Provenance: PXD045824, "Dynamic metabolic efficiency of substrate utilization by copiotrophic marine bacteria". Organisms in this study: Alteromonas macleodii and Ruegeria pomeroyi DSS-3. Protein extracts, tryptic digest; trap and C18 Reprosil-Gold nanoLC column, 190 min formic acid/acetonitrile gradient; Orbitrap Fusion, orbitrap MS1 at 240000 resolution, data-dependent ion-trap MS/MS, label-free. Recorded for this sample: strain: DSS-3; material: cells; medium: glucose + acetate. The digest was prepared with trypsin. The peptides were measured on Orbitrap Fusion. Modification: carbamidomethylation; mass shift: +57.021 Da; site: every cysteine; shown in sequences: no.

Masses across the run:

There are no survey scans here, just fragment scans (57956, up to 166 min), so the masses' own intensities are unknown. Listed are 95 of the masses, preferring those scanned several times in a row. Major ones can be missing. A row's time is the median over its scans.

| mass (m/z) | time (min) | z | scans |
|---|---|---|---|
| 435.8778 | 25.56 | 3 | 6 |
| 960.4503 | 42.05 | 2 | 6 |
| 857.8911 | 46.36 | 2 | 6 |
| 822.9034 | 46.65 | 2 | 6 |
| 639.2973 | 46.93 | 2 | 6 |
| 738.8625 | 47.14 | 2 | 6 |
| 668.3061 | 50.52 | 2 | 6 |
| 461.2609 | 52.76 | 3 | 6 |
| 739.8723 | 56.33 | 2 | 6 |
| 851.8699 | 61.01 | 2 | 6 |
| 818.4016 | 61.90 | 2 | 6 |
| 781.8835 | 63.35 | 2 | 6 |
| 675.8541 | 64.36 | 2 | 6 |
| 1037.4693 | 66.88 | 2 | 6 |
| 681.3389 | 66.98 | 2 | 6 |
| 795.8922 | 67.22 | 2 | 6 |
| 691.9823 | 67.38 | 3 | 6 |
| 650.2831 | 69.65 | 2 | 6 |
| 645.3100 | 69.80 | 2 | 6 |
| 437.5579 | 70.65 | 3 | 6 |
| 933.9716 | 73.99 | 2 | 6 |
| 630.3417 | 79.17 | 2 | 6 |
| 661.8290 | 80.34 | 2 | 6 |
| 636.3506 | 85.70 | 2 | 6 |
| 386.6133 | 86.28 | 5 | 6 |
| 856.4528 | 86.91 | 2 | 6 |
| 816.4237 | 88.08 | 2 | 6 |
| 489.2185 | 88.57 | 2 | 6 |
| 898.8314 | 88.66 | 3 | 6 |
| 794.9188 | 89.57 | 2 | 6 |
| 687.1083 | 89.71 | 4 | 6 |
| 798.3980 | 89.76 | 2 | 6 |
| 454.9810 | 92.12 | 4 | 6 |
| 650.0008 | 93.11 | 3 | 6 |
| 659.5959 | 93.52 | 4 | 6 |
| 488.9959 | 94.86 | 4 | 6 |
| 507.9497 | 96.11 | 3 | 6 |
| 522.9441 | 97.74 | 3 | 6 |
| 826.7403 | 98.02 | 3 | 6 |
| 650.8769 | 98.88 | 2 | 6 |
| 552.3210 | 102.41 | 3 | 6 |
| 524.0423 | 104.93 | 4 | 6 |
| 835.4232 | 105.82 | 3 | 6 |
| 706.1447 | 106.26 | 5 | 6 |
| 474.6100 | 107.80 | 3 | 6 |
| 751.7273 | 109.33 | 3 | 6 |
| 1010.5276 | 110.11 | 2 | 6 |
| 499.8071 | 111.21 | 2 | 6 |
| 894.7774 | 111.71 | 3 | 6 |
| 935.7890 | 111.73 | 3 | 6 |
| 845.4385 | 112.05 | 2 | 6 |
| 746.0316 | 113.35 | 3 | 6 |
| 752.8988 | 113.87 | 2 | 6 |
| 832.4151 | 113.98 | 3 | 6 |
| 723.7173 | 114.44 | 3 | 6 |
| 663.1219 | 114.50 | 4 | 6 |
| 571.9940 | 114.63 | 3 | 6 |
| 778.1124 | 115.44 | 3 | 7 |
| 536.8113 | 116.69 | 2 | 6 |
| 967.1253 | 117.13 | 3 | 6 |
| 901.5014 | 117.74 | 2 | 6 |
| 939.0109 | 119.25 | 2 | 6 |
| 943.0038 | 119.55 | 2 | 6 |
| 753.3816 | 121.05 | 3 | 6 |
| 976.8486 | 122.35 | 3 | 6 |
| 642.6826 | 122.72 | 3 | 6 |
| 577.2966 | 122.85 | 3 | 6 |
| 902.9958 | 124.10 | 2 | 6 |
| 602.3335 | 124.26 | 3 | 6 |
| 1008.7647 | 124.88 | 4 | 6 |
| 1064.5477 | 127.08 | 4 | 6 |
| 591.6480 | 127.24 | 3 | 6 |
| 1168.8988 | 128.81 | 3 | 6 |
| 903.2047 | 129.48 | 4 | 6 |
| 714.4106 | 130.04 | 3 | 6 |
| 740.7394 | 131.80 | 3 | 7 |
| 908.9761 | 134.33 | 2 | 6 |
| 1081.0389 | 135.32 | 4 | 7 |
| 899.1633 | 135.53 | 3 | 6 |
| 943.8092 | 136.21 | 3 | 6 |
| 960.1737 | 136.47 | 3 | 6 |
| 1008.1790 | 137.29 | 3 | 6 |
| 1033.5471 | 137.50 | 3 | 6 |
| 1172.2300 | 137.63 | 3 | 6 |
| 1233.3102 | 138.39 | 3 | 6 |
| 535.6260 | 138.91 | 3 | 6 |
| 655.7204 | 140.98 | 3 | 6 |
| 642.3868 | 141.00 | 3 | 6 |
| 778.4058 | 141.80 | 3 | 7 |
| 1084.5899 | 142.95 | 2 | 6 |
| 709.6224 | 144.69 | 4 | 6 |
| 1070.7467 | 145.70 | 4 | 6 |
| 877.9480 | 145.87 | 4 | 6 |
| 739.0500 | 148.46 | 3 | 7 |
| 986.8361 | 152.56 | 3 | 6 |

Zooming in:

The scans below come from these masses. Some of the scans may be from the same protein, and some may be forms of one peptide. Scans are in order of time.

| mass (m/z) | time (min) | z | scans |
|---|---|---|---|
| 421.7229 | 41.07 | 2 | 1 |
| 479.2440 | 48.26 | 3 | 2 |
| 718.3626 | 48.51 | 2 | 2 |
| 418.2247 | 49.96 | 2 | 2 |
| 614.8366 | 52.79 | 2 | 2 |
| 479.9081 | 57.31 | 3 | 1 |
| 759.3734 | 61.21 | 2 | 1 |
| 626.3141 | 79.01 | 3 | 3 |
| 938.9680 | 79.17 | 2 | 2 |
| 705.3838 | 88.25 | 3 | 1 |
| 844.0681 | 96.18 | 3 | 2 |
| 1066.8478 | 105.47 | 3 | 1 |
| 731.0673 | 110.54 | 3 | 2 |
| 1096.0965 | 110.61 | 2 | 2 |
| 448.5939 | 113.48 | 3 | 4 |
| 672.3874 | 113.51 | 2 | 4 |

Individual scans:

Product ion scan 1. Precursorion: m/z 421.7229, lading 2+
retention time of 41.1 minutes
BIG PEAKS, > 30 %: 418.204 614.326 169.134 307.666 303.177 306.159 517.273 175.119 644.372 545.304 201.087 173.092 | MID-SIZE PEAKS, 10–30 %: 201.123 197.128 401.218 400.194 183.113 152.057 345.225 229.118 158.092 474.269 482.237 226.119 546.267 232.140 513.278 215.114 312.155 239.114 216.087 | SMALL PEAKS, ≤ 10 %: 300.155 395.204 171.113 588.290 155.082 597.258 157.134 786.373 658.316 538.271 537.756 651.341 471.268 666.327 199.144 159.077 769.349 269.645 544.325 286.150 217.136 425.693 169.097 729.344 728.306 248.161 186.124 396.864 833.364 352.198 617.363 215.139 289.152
Rank 1: LDPVDAGR (0.99)
Fragment matches:
ion	m/z
y1	175.119
y2	232.140
y3	303.177
y4	418.204
y5	517.273
y6	614.326
y6²⁺	307.666
b2	229.118
y1-NH3	158.092
y2-NH3	215.114
y3-NH3	286.150
y4-H2O	400.194
a2	201.123
internal PV-CO	169.134
internal PV	197.128
internal DPV	312.155

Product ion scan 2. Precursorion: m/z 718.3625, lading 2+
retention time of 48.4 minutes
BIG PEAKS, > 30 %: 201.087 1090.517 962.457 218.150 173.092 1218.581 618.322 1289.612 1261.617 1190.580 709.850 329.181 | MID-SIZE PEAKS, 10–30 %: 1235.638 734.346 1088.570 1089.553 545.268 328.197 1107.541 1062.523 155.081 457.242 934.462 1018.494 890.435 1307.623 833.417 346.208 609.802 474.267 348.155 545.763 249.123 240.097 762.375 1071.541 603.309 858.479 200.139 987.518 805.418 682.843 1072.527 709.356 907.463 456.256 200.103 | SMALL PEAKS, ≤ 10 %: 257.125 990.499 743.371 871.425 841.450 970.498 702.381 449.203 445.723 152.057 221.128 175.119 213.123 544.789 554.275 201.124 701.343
Rank 1: AEFTERVEQQAK (0.99)
Fragment matches:
ion	m/z
y2	218.150
y3	346.208
y4	474.267
y5	603.309
y6	702.381
y7	858.479
y8	987.518
y9	1088.570
y9²⁺	544.789
y10	1235.638
y10²⁺	618.322
y11²⁺	682.843
b2	201.087
b3	348.155
b4	449.203
b6	734.346
b7	833.417
b8	962.457
b9	1090.517
b9²⁺	545.763
b10	1218.581
b11	1289.612
y2-H2O	200.139
y2-NH3	201.124
y3-H2O	328.197
y3-NH3	329.181
y4-H2O	456.256
y4-NH3	457.242
y7-NH3	841.450
y8-NH3	970.498
y9-NH3	1071.541
a2	173.092
a7	805.418
a8	934.462
a9	1062.523
a10	1190.580
a11	1261.617
parent-H2O²⁺	709.356
parent-NH3²⁺	709.850
internal QA	200.103
internal FT-CO	221.128
internal FT	249.123
internal QQ	257.125

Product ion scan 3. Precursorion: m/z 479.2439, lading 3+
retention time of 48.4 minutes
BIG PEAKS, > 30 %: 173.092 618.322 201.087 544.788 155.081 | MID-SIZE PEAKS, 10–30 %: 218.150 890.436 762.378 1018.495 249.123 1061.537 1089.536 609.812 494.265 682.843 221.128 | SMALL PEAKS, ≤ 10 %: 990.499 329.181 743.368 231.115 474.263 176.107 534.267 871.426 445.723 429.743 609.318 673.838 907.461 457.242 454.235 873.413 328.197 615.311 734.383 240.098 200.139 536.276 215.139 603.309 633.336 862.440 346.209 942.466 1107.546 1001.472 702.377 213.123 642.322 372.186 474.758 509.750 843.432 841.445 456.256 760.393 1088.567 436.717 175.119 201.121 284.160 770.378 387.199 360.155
The same neutral mass as scan 2, at another charge and at about the same time. Recurring here: scan 2's y3, y4, y5, y6, y9, y9²⁺, y10²⁺ and y11²⁺.
Rank 1: AEFTERVEQQAK (0.99)
Fragment matches:
ion	m/z
y2	218.150
y3	346.209
y4	474.263
y5	603.309
y6	702.377
y7²⁺	429.743
y8²⁺	494.265
y9	1088.567
y9²⁺	544.788
y10²⁺	618.322
y11²⁺	682.843
b2	201.087
y2-H2O	200.139
y2-NH3	201.121
y3-H2O	328.197
y3-NH3	329.181
y4-H2O	456.256
y4-NH3	457.242
y7-NH3	841.445
y9-NH3²⁺	536.276
y10-H2O²⁺	609.318
y10-NH3²⁺	609.812
y11-H2O²⁺	673.838
a2	173.092
internal FT-CO	221.128
internal FT-H2O	231.115
internal FT	249.123
internal TER	387.199
internal FTER	534.267

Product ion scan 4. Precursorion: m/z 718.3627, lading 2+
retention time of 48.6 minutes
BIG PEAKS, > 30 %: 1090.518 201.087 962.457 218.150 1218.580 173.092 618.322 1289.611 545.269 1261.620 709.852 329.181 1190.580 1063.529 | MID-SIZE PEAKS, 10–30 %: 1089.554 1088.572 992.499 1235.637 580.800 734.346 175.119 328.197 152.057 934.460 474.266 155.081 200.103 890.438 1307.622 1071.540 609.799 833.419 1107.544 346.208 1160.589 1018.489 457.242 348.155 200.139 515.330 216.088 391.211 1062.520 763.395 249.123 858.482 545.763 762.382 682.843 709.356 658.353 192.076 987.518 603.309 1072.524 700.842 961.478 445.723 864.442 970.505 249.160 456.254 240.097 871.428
Same precursor as scan 2 and at about the same time. Shared peaks include scan 2's y4, y5, y7, y8, y9, y10, y10²⁺ and y11²⁺.
Rank 1: AEFTERVEQQAK (0.99)
Fragment matches:
ion	m/z
y2	218.150
y3	346.208
y4	474.266
y5	603.309
y7	858.482
y8	987.518
y9	1088.572
y10	1235.637
y10²⁺	618.322
y11²⁺	682.843
b2	201.087
b3	348.155
b6	734.346
b7	833.419
b8	962.457
b9	1090.518
b9²⁺	545.763
b10	1218.580
b11	1289.611
y2-H2O	200.139
y3-H2O	328.197
y3-NH3	329.181
y4-H2O	456.254
y4-NH3	457.242
y9-NH3	1071.540
a2	173.092
a8	934.460
a9	1062.520
a10	1190.580
a11	1261.620
parent-H2O²⁺	709.356
parent-NH3²⁺	709.852
internal QA	200.103
internal FT	249.123
Probable co-eluting peptide: LYPAGATTNSASGVK, charge 2, m/z 718.87; its peaks: y8 763.395, y9 864.442, y11 992.499, y13 1160.589

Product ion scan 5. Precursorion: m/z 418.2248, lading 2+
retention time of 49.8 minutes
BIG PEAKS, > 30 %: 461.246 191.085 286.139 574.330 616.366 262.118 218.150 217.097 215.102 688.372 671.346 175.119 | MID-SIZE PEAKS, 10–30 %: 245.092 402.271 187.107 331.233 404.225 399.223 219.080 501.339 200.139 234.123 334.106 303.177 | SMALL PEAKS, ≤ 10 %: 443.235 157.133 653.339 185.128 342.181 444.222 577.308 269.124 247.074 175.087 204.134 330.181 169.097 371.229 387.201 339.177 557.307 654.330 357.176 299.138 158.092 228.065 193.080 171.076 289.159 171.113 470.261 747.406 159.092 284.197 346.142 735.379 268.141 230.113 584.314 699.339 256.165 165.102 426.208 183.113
Rank 1: FNLGTQR (0.99)
Fragment matches:
ion	m/z
y1	175.119
y2	303.177
y3	404.225
y4	461.246
y5	574.330
y6	688.372
b2	262.118
y1-NH3	158.092
y3-NH3	387.201
y4-H2O	443.235
y4-NH3	444.222
y5-NH3	557.307
y6-NH3	671.346
b2-NH3	245.092
a2	234.123
Probable co-eluting peptide: SMDVAIAK, charge 2, m/z 417.72; its peaks: y2 218.150, b2 219.080, y3 331.233, b3 334.106, y4 402.271, y5 501.339, y6 616.366, y7 747.406

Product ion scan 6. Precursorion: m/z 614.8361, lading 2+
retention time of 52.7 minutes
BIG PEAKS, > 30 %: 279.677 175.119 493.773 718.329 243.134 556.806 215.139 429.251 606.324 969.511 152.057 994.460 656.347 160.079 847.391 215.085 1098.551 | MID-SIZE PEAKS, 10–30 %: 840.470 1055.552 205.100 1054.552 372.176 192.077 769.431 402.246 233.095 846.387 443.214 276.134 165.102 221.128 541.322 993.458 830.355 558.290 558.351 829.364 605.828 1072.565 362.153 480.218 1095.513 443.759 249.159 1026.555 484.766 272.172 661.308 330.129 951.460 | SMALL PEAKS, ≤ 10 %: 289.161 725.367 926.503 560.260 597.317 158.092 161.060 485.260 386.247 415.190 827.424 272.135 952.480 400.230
Rank 1: IEEAIDRLNR (0.99)
Fragment matches:
ion	m/z
y1	175.119
y2	289.161
y3	402.246
y4	558.351
y7²⁺	429.251
y8²⁺	493.773
y9²⁺	558.290
b2	243.134
b3	372.176
b4	443.214
b7	827.424
b9	1054.552
y1-NH3	158.092
y2-NH3	272.135
y4-NH3	541.322
y5-NH3	656.347
y6-NH3	769.431
y7-NH3	840.470
y8-NH3	969.511
y8-H2O²⁺	484.766
y8-NH3²⁺	485.260
y9-NH3	1098.551
a2	215.139
a9	1026.555
parent-H2O²⁺	605.828
parent-NH3²⁺	606.324
internal EEA	330.129
b9 13C	1055.552
Probable co-eluting peptide: MTFQGTCQRP, charge 2, m/z 613.28; its peaks: b2 233.095, y2 272.172, y3 400.230, y4 560.260, y5 661.308, y6 718.329, y7 846.387, y8 993.458

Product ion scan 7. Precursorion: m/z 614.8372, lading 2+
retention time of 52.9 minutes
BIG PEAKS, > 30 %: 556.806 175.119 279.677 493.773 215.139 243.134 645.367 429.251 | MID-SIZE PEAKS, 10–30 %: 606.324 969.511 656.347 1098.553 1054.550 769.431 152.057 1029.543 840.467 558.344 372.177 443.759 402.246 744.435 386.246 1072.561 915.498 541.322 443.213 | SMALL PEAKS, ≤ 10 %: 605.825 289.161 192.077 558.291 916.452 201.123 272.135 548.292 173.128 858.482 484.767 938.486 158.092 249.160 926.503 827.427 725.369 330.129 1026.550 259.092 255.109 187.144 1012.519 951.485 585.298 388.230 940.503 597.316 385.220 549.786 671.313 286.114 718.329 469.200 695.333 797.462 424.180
The same precursor as scan 6 and at about the same time. Recurring here: that scan's b9, y1, y2, y3, y4, y7²⁺, y8²⁺ and y9²⁺.
Rank 1: IEEAIDRLNR (0.99)
Fragment matches:
ion	m/z
y1	175.119
y2	289.161
y3	402.246
y4	558.344
y7²⁺	429.251
y8²⁺	493.773
y9²⁺	558.291
b2	243.134
b3	372.177
b4	443.213
b7	827.427
b8	940.503
b9	1054.550
y1-NH3	158.092
y2-NH3	272.135
y3-NH3	385.220
y4-NH3	541.322
y5-NH3	656.347
y6-NH3	769.431
y7-NH3	840.467
y8-NH3	969.511
y8-H2O²⁺	484.767
y9-NH3	1098.553
a2	215.139
a9	1026.550
parent-H2O²⁺	605.825
parent-NH3²⁺	606.324
internal EE	259.092
internal EEA	330.129
Probable co-eluting peptide: VTNGNVSGLVNR, charge 2, m/z 615.33; its peaks: b2 201.123, y3 388.230, b6 585.298, y6 645.367, y7 744.435, y8 858.482, y9 915.498, y10 1029.543

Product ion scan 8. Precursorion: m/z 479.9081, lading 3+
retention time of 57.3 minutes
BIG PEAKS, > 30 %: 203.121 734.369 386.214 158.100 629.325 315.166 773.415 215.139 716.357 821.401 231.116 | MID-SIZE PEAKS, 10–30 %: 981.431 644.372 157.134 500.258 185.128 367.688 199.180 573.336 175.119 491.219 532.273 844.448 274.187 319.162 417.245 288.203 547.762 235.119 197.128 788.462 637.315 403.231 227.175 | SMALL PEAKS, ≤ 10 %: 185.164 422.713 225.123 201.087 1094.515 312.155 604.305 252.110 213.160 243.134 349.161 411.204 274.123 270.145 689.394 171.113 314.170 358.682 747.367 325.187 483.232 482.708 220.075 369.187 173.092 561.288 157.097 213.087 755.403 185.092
Rank 1: MVILCSPHNPGGR (0.99)
Fragment matches:
ion	m/z
y1	175.119
y4	386.214
y5	500.258
y6	637.315
y6²⁺	319.162
y7	734.369
y7²⁺	367.688
y8	821.401
y8²⁺	411.204
y9	981.431
y9²⁺	491.219
y10	1094.515
y10²⁺	547.762
y11²⁺	604.305
b2	231.116
y4-NH3	369.187
y5-NH3	483.232
y9-NH3²⁺	482.708
a2	203.121
internal SP-CO	157.097
internal SP	185.092
internal VI-CO	185.164
internal IL-CO	199.180
internal VI	213.160
internal IL	227.175
internal PH	235.119
internal HN	252.110
internal LC	274.123
internal PHN	349.161
Probable co-eluting peptide: LAEAGIEVR, charge 2, m/z 479.27; its peaks: b2 185.128, y2 274.187, b3 314.170, y3 403.231, y5 573.336, y6 644.372, y7 773.415, y8 844.448

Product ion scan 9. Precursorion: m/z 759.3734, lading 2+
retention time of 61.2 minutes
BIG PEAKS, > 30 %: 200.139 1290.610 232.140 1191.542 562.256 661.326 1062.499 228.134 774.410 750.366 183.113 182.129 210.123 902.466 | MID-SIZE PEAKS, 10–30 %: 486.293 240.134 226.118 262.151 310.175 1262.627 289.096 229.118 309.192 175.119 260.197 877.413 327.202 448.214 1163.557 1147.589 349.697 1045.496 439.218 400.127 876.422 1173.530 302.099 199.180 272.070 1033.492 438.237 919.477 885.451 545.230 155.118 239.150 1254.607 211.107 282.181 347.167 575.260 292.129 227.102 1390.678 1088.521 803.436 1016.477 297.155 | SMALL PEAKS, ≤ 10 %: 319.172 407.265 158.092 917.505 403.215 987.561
Rank 1: QVVECQLVNTDGR (0.99)
Fragment matches:
ion	m/z
y1	175.119
y2	232.140
y3	347.167
y4	448.214
y5	562.256
y6	661.326
y7	774.410
y8	902.466
y9	1062.499
y10	1191.542
y11	1290.610
b2	228.134
b3	327.202
y1-NH3	158.092
y5-NH3	545.230
y10-H2O	1173.530
b2-H2O	210.123
b2-NH3	211.107
b3-H2O	309.192
b3-NH3	310.175
b4-H2O	438.237
b4-NH3	439.218
a2	200.139
parent-H2O²⁺	750.366
internal VE	229.118
internal CQ	289.096

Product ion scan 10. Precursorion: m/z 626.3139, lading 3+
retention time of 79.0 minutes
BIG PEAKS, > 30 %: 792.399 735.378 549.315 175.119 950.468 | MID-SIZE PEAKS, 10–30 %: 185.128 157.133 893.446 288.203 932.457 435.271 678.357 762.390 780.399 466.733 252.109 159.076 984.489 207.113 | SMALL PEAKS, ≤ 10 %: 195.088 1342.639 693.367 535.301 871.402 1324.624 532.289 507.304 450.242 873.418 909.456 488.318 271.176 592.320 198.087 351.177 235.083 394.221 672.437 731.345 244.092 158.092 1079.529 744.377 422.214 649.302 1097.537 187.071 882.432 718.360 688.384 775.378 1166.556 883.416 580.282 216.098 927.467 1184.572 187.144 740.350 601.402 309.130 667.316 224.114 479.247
Rank 1: IAVNHGTSFGTGGENFLR (0.99)
Fragment matches:
ion	m/z
y1	175.119
y2	288.203
y3	435.271
y4	549.315
y5	678.357
y6	735.378
y7	792.399
y8	893.446
y9	950.468
y10	1097.537
y11	1184.572
y13	1342.639
y14²⁺	740.350
y17²⁺	882.432
b2	185.128
b5	535.301
b6	592.320
b7	693.367
b8	780.399
b9	927.467
b10	984.489
y1-NH3	158.092
y2-NH3	271.176
y4-NH3	532.289
y7-NH3	775.378
y9-H2O	932.457
y9-H2O²⁺	466.733
y10-H2O	1079.529
y11-H2O	1166.556
y13-H2O	1324.624
y14-H2O²⁺	731.345
y17-H2O²⁺	873.418
b8-H2O	762.390
b9-H2O	909.456
a2	157.133
a5	507.304
internal GT	159.076
internal GE	187.071
internal HG	195.088
internal GTG-H2O	198.087
internal GTG	216.098
internal NH-CO	224.114
internal EN	244.092
internal NH	252.109
internal NHG	309.130
internal VNH	351.177
internal AVNH	422.214

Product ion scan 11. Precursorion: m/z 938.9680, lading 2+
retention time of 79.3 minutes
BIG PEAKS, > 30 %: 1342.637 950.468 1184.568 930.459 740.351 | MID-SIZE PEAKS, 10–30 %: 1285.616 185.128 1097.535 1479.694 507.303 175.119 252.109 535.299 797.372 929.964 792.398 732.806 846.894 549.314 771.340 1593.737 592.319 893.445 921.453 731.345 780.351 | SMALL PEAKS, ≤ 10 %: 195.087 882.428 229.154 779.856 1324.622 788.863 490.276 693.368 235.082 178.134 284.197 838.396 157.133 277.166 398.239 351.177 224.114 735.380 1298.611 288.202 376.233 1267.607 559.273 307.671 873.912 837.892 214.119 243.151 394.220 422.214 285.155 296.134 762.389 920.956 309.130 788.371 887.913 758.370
The same neutral mass as scan 10, in a different charge state and at about the same time. Shared peaks include that scan's y7, y8, y9, y10, y11, y13, y14²⁺ and y17²⁺.
Rank 1: IAVNHGTSFGTGGENFLR (0.99)
Fragment matches:
ion	m/z
y1	175.119
y2	288.202
y4	549.314
y6	735.380
y7	792.398
y8	893.445
y9	950.468
y10	1097.535
y11	1184.568
y12	1285.616
y13	1342.637
y14	1479.694
y14²⁺	740.351
y15	1593.737
y15²⁺	797.372
y17²⁺	882.428
b2	185.128
b3	284.197
b4	398.239
b5	535.299
b6	592.319
b7	693.368
y12-H2O	1267.607
y13-H2O	1324.622
y14-H2O²⁺	731.345
y15-H2O²⁺	788.371
y15-NH3²⁺	788.863
y16-NH3²⁺	838.396
y17-NH3²⁺	873.912
b8-H2O	762.389
a2	157.133
a5	507.303
parent-H2O²⁺	929.964
parent-NH3²⁺	930.459
internal HG	195.087
internal VN	214.119
internal NH-CO	224.114
internal NH	252.109
internal AVN	285.155
internal HGT	296.134
internal NHG	309.130
internal VNH	351.177
internal AVNH	422.214

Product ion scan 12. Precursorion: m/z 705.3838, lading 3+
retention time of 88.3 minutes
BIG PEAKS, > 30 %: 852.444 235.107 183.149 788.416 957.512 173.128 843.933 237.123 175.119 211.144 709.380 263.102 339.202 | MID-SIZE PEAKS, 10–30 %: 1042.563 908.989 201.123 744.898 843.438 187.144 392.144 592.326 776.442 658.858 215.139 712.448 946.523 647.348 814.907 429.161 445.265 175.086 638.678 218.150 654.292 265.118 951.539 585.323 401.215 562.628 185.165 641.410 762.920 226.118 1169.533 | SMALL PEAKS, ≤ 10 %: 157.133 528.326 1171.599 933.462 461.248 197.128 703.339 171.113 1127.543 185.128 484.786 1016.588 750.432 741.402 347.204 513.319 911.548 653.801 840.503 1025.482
Rank 1: TVPIQSATFSNPINAEIRR (0.99)
Fragment matches:
ion	m/z
y1	175.119
y8²⁺	484.786
y10²⁺	585.323
y11²⁺	658.858
y12²⁺	709.380
y13²⁺	744.898
y14²⁺	788.416
y15²⁺	852.444
y16²⁺	908.989
y17²⁺	957.512
y17³⁺	638.678
b2	201.123
y6-NH3	741.402
y8-NH3	951.539
y15-H2O²⁺	843.438
y15-NH3²⁺	843.933
a2	173.128
internal PI-CO	183.149
internal VP	197.128
internal PI	211.144
internal FS	235.107
internal PIQ	339.202
Probable co-eluting peptide: TYYTAGFHEPGAGLSVATNR, charge 3, m/z 704.68; its peaks: b2 265.118, y4 461.248, y6 647.348, y11 1042.563, y12 1171.599

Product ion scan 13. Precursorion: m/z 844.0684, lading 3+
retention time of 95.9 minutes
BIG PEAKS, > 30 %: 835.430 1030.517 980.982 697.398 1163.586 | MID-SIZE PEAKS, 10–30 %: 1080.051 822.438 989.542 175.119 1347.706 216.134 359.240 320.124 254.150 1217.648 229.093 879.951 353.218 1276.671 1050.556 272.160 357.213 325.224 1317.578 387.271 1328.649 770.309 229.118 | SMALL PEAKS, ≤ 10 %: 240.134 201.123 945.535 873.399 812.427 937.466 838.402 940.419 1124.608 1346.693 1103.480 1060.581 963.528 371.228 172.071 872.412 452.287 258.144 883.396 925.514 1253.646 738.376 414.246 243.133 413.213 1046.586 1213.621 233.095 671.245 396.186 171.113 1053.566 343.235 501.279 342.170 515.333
Rank 1: EMTDHGVLGYVDYSKPYTDAIR (0.99)
Fragment matches:
ion	m/z
y1	175.119
y3	359.240
y6	738.376
y7	835.430
y8	963.528
y9	1050.556
y10	1213.621
y11	1328.649
b6	671.245
b7	770.309
b8	883.396
b9	940.419
b10	1103.480
b12	1317.578
a2	233.095

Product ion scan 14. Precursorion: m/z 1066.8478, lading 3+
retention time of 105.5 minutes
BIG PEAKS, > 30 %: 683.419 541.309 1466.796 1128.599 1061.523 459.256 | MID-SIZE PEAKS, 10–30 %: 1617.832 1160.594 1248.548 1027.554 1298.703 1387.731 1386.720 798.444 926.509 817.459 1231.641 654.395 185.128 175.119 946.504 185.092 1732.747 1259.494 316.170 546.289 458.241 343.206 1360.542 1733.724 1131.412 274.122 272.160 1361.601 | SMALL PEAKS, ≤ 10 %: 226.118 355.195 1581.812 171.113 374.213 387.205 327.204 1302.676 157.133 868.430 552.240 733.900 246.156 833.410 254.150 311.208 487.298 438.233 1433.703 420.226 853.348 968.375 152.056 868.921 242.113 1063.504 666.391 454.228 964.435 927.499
Rank 1: LGTTTGAYDDWHEGLDPAGITTQDPVLQAR (0.90)
Fragment matches:
ion	m/z
y1	175.119
y2	246.156
y3	374.213
y4	487.298
y6	683.419
y7	798.444
y8	926.509
y9	1027.554
y10	1128.599
y12	1298.703
y14	1466.796
y14²⁺	733.900
y15	1581.812
b2	171.113
b3	272.160
b16	1732.747
y6-NH3	666.391
b3-H2O	254.150
b4-H2O	355.195
internal PAG	226.118

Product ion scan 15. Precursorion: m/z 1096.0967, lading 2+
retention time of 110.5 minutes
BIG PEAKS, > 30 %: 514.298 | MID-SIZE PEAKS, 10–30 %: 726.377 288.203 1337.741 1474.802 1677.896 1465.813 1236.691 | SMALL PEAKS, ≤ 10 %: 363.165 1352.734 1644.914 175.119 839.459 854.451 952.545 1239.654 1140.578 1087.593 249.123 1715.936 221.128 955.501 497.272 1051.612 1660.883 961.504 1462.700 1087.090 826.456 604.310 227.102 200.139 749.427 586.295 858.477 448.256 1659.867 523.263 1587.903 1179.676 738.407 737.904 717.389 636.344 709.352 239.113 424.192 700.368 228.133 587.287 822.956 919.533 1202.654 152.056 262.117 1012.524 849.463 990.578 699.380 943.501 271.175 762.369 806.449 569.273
Rank 1: TFNIAGLHTGQVIIPDPELR (0.99)
Fragment matches:
ion	m/z
y1	175.119
y2	288.203
y4	514.298
y6	726.377
y7	839.459
y8	952.545
y9	1051.612
y10	1179.676
y11	1236.691
y12	1337.741
y13	1474.802
y13²⁺	737.904
y15	1644.914
y15²⁺	822.956
y16	1715.936
y16²⁺	858.477
b2	249.123
b3	363.165
b6	604.310
b7	717.389
b8	854.451
b9	955.501
b10	1012.524
b11	1140.578
b12	1239.654
b13	1352.734
b14	1465.813
b16	1677.896
y2-NH3	271.175
y4-NH3	497.272
y6-NH3	709.352
y16-H2O²⁺	849.463
b6-H2O	586.295
b6-NH3	587.287
b7-H2O	699.380
b7-NH3	700.368
b16-NH3	1660.883
b18-H2O²⁺	943.501
a2	221.128
a8	826.456
parent-H2O²⁺	1087.090
parent-NH3²⁺	1087.593
internal NI-CO	200.139
internal PE	227.102
internal NI	228.133
internal HT	239.113
internal FN	262.117
internal HTGQ	424.192
y13²⁺ 13C	738.407

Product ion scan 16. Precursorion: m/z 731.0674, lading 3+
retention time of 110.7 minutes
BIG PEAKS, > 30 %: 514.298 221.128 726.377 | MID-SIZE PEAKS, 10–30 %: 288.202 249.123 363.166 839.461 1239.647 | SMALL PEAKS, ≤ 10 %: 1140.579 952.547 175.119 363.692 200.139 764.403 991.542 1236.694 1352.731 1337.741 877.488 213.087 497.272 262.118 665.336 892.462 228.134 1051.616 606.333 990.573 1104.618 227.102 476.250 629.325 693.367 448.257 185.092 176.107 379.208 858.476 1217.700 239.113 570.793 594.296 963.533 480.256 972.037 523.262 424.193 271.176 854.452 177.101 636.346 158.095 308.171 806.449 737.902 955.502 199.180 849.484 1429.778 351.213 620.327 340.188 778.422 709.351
Same neutral mass as scan 15, in a different charge state and at about the same time. Shared peaks include scan 15's y6, y7, y8, y9, y11, y12, y13²⁺ and y16²⁺.
Rank 1: TFNIAGLHTGQVIIPDPELR (0.99)
Fragment matches:
ion	m/z
y1	175.119
y2	288.202
y4	514.298
y5	629.325
y6	726.377
y6²⁺	363.692
y7	839.461
y8	952.547
y9	1051.616
y11	1236.694
y12	1337.741
y13²⁺	737.902
y16²⁺	858.476
y18²⁺	972.037
b2	249.123
b3	363.166
b4	476.250
b8	854.452
b9	955.502
b11	1140.579
b11²⁺	570.793
b12	1239.647
b12²⁺	620.327
b13	1352.731
y1-NH3	158.095
y2-NH3	271.176
y4-NH3	497.272
y6-NH3	709.351
y18-NH3²⁺	963.533
a2	221.128
a4	448.257
internal PD-CO	185.092
internal NI-CO	200.139
internal PD	213.087
internal PE	227.102
internal NI	228.134
internal HT	239.113
internal FN	262.118
internal GLH	308.171
internal PEL	340.188
internal AGLH	379.208
internal HTGQ	424.193

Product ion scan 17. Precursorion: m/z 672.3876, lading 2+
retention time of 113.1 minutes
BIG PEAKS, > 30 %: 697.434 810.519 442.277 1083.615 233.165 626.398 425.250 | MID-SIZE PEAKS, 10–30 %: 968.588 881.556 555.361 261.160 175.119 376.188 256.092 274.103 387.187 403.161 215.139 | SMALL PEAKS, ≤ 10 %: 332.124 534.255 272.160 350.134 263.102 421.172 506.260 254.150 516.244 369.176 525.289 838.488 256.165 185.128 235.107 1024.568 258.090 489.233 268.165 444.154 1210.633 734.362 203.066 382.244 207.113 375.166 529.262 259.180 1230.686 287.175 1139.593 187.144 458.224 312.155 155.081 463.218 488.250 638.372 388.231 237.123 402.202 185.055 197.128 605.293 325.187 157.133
Rank 1: LFDSAIAAIPGLR (0.99)
Fragment matches:
ion	m/z
y1	175.119
y4	442.277
y5	555.361
y6	626.398
y7	697.434
y8	810.519
y9	881.556
y10	968.588
y11	1083.615
y12	1230.686
b2	261.160
b3	376.188
b4	463.218
b5	534.255
y4-NH3	425.250
b5-H2O	516.244
a2	233.165
a5	506.260
internal PG	155.081
internal AI-CO	157.133
internal DS-H2O	185.055
internal AI	185.128
internal DS	203.066
internal FD-CO	235.107
internal SAI-H2O	254.150
internal DSA-H2O	256.092
internal AIA	256.165
internal FD	263.102
internal IPG	268.165
internal SAI	272.160
internal DSA	274.103
internal FDS-H2O	332.124
internal FDS	350.134
internal DSAI	387.187
internal FDSA	421.172
Probable co-eluting peptide: ELSFAPCADWSLLHAAAR, charge 3, m/z 672.33; its peaks: y4 388.231, y5 525.289, y6 638.372, y8 838.488, y9 1024.568, y10 1139.593, y11 1210.633

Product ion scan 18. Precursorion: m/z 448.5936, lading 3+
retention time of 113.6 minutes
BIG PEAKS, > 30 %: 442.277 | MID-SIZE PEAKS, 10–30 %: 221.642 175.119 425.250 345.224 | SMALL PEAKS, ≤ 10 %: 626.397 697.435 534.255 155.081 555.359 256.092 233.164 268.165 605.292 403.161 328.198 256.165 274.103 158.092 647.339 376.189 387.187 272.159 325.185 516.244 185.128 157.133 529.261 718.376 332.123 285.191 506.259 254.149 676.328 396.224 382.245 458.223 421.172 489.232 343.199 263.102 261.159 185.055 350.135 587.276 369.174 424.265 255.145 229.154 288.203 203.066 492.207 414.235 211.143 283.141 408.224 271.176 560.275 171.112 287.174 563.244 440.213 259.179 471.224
The same neutral mass as scan 17, in a different charge state and at about the same time. The peaks in common include scan 17's b2, b3, b5, y1, y4, y5, y6 and y7.
Rank 1: LFDSAIAAIPGLR (0.99)
Fragment matches:
ion	m/z
y1	175.119
y2	288.203
y3	345.224
y4	442.277
y4²⁺	221.642
y5	555.359
y6	626.397
y7	697.435
b2	261.159
b3	376.189
b5	534.255
b6	647.339
b7	718.376
y1-NH3	158.092
y2-NH3	271.176
y3-NH3	328.198
y4-H2O	424.265
y4-NH3	425.250
b5-H2O	516.244
a2	233.164
a5	506.259
internal PG	155.081
internal AI-CO	157.133
internal GL	171.112
internal DS-H2O	185.055
internal AI	185.128
internal DS	203.066
internal IP	211.143
internal SAI-H2O	254.149
internal DSA-H2O	256.092
internal AIA	256.165
internal FD	263.102
internal IPG	268.165
internal SAI	272.159
internal DSA	274.103
internal FDS-H2O	332.123
internal SAIA	343.199
internal FDS	350.135
internal DSAI	387.187
internal FDSA	421.172

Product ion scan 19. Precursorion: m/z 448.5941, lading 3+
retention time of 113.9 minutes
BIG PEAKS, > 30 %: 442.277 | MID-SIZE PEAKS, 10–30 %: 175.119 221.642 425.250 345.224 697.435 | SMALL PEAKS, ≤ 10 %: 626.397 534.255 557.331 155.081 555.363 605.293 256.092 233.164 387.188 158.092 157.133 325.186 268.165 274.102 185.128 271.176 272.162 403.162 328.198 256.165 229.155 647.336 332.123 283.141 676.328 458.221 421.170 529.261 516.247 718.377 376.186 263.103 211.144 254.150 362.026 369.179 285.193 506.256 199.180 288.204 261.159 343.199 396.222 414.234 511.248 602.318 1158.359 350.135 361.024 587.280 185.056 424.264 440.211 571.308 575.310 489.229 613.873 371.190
Same neutral mass as scan 17, in a different charge state. The peaks in common include that scan's b2, b3, b5, y1, y4, y5, y6 and y7.
Rank 1: LFDSAIAAIPGLR (0.99)
Fragment matches:
ion	m/z
y1	175.119
y2	288.204
y3	345.224
y4	442.277
y4²⁺	221.642
y5	555.363
y6	626.397
y7	697.435
b2	261.159
b3	376.186
b5	534.255
b6	647.336
b7	718.377
y1-NH3	158.092
y2-NH3	271.176
y3-NH3	328.198
y4-H2O	424.264
y4-NH3	425.250
b5-H2O	516.247
a2	233.164
internal PG	155.081
internal AI-CO	157.133
internal AI	185.128
internal IP	211.144
internal SAI-H2O	254.150
internal DSA-H2O	256.092
internal AIA	256.165
internal FD	263.103
internal IPG	268.165
internal SAI	272.162
internal DSA	274.102
internal FDS-H2O	332.123
internal SAIA	343.199
internal FDS	350.135
internal DSAI	387.188
internal FDSA	421.170

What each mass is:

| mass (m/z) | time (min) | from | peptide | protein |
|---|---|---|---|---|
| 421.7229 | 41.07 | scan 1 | LDPVDAGR | Glutamate synthase family protein (Q5LT40) |
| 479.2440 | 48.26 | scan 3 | AEFTERVEQQAK | cysteine-S-conjugate beta-lyase (Q5LNI4) |
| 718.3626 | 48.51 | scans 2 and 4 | AEFTERVEQQAK | cysteine-S-conjugate beta-lyase (Q5LNI4) |
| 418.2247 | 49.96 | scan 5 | FNLGTQR | cysteine-S-conjugate beta-lyase (Q5LNI4) |
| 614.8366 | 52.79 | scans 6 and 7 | IEEAIDRLNR | cysteine-S-conjugate beta-lyase (Q5LNI4) |
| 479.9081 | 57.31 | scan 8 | MVILCSPHNPGGR | cysteine-S-conjugate beta-lyase (Q5LNI4) |
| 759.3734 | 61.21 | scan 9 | QVVECQLVNTDGR | cysteine-S-conjugate beta-lyase (Q5LNI4) |
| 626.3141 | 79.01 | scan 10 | IAVNHGTSFGTGGENFLR | cysteine-S-conjugate beta-lyase (Q5LNI4) |
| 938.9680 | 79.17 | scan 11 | IAVNHGTSFGTGGENFLR | cysteine-S-conjugate beta-lyase (Q5LNI4) |
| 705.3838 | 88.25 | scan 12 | TVPIQSATFSNPINAEIRR | Glutamate synthase family protein (Q5LT40) |
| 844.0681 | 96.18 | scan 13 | EMTDHGVLGYVDYSKPYTDAIR | cysteine-S-conjugate beta-lyase (Q5LNI4) |
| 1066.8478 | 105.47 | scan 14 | LGTTTGAYDDWHEGLDPAGITTQDPVLQAR | Glutamate synthase family protein (Q5LT40) |
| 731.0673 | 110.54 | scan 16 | TFNIAGLHTGQVIIPDPELR | cysteine-S-conjugate beta-lyase (Q5LNI4) |
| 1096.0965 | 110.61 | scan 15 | TFNIAGLHTGQVIIPDPELR | cysteine-S-conjugate beta-lyase (Q5LNI4) |
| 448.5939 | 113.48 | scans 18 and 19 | LFDSAIAAIPGLR | cysteine-S-conjugate beta-lyase (Q5LNI4) |
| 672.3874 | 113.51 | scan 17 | LFDSAIAAIPGLR | cysteine-S-conjugate beta-lyase (Q5LNI4) |

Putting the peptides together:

- Scans 1, 12 and 14: 3 peptides of Glutamate synthase family protein (SPO1574, Q5LT40). These scans cover residues 14-32 and 351-388 of its 450 residues.
- Scans 2, 3, 4, 5, 6, 7, 8, 9, 10, 11, 13, 15, 16, 17, 18 and 19: 9 peptides of cysteine-S-conjugate beta-lyase (SPO3220, Q5LNI4). These scans cover residues 53-74, 134-146, 164-176, 236-255, 302-314, 336-372 and 375-384 of its 390 residues.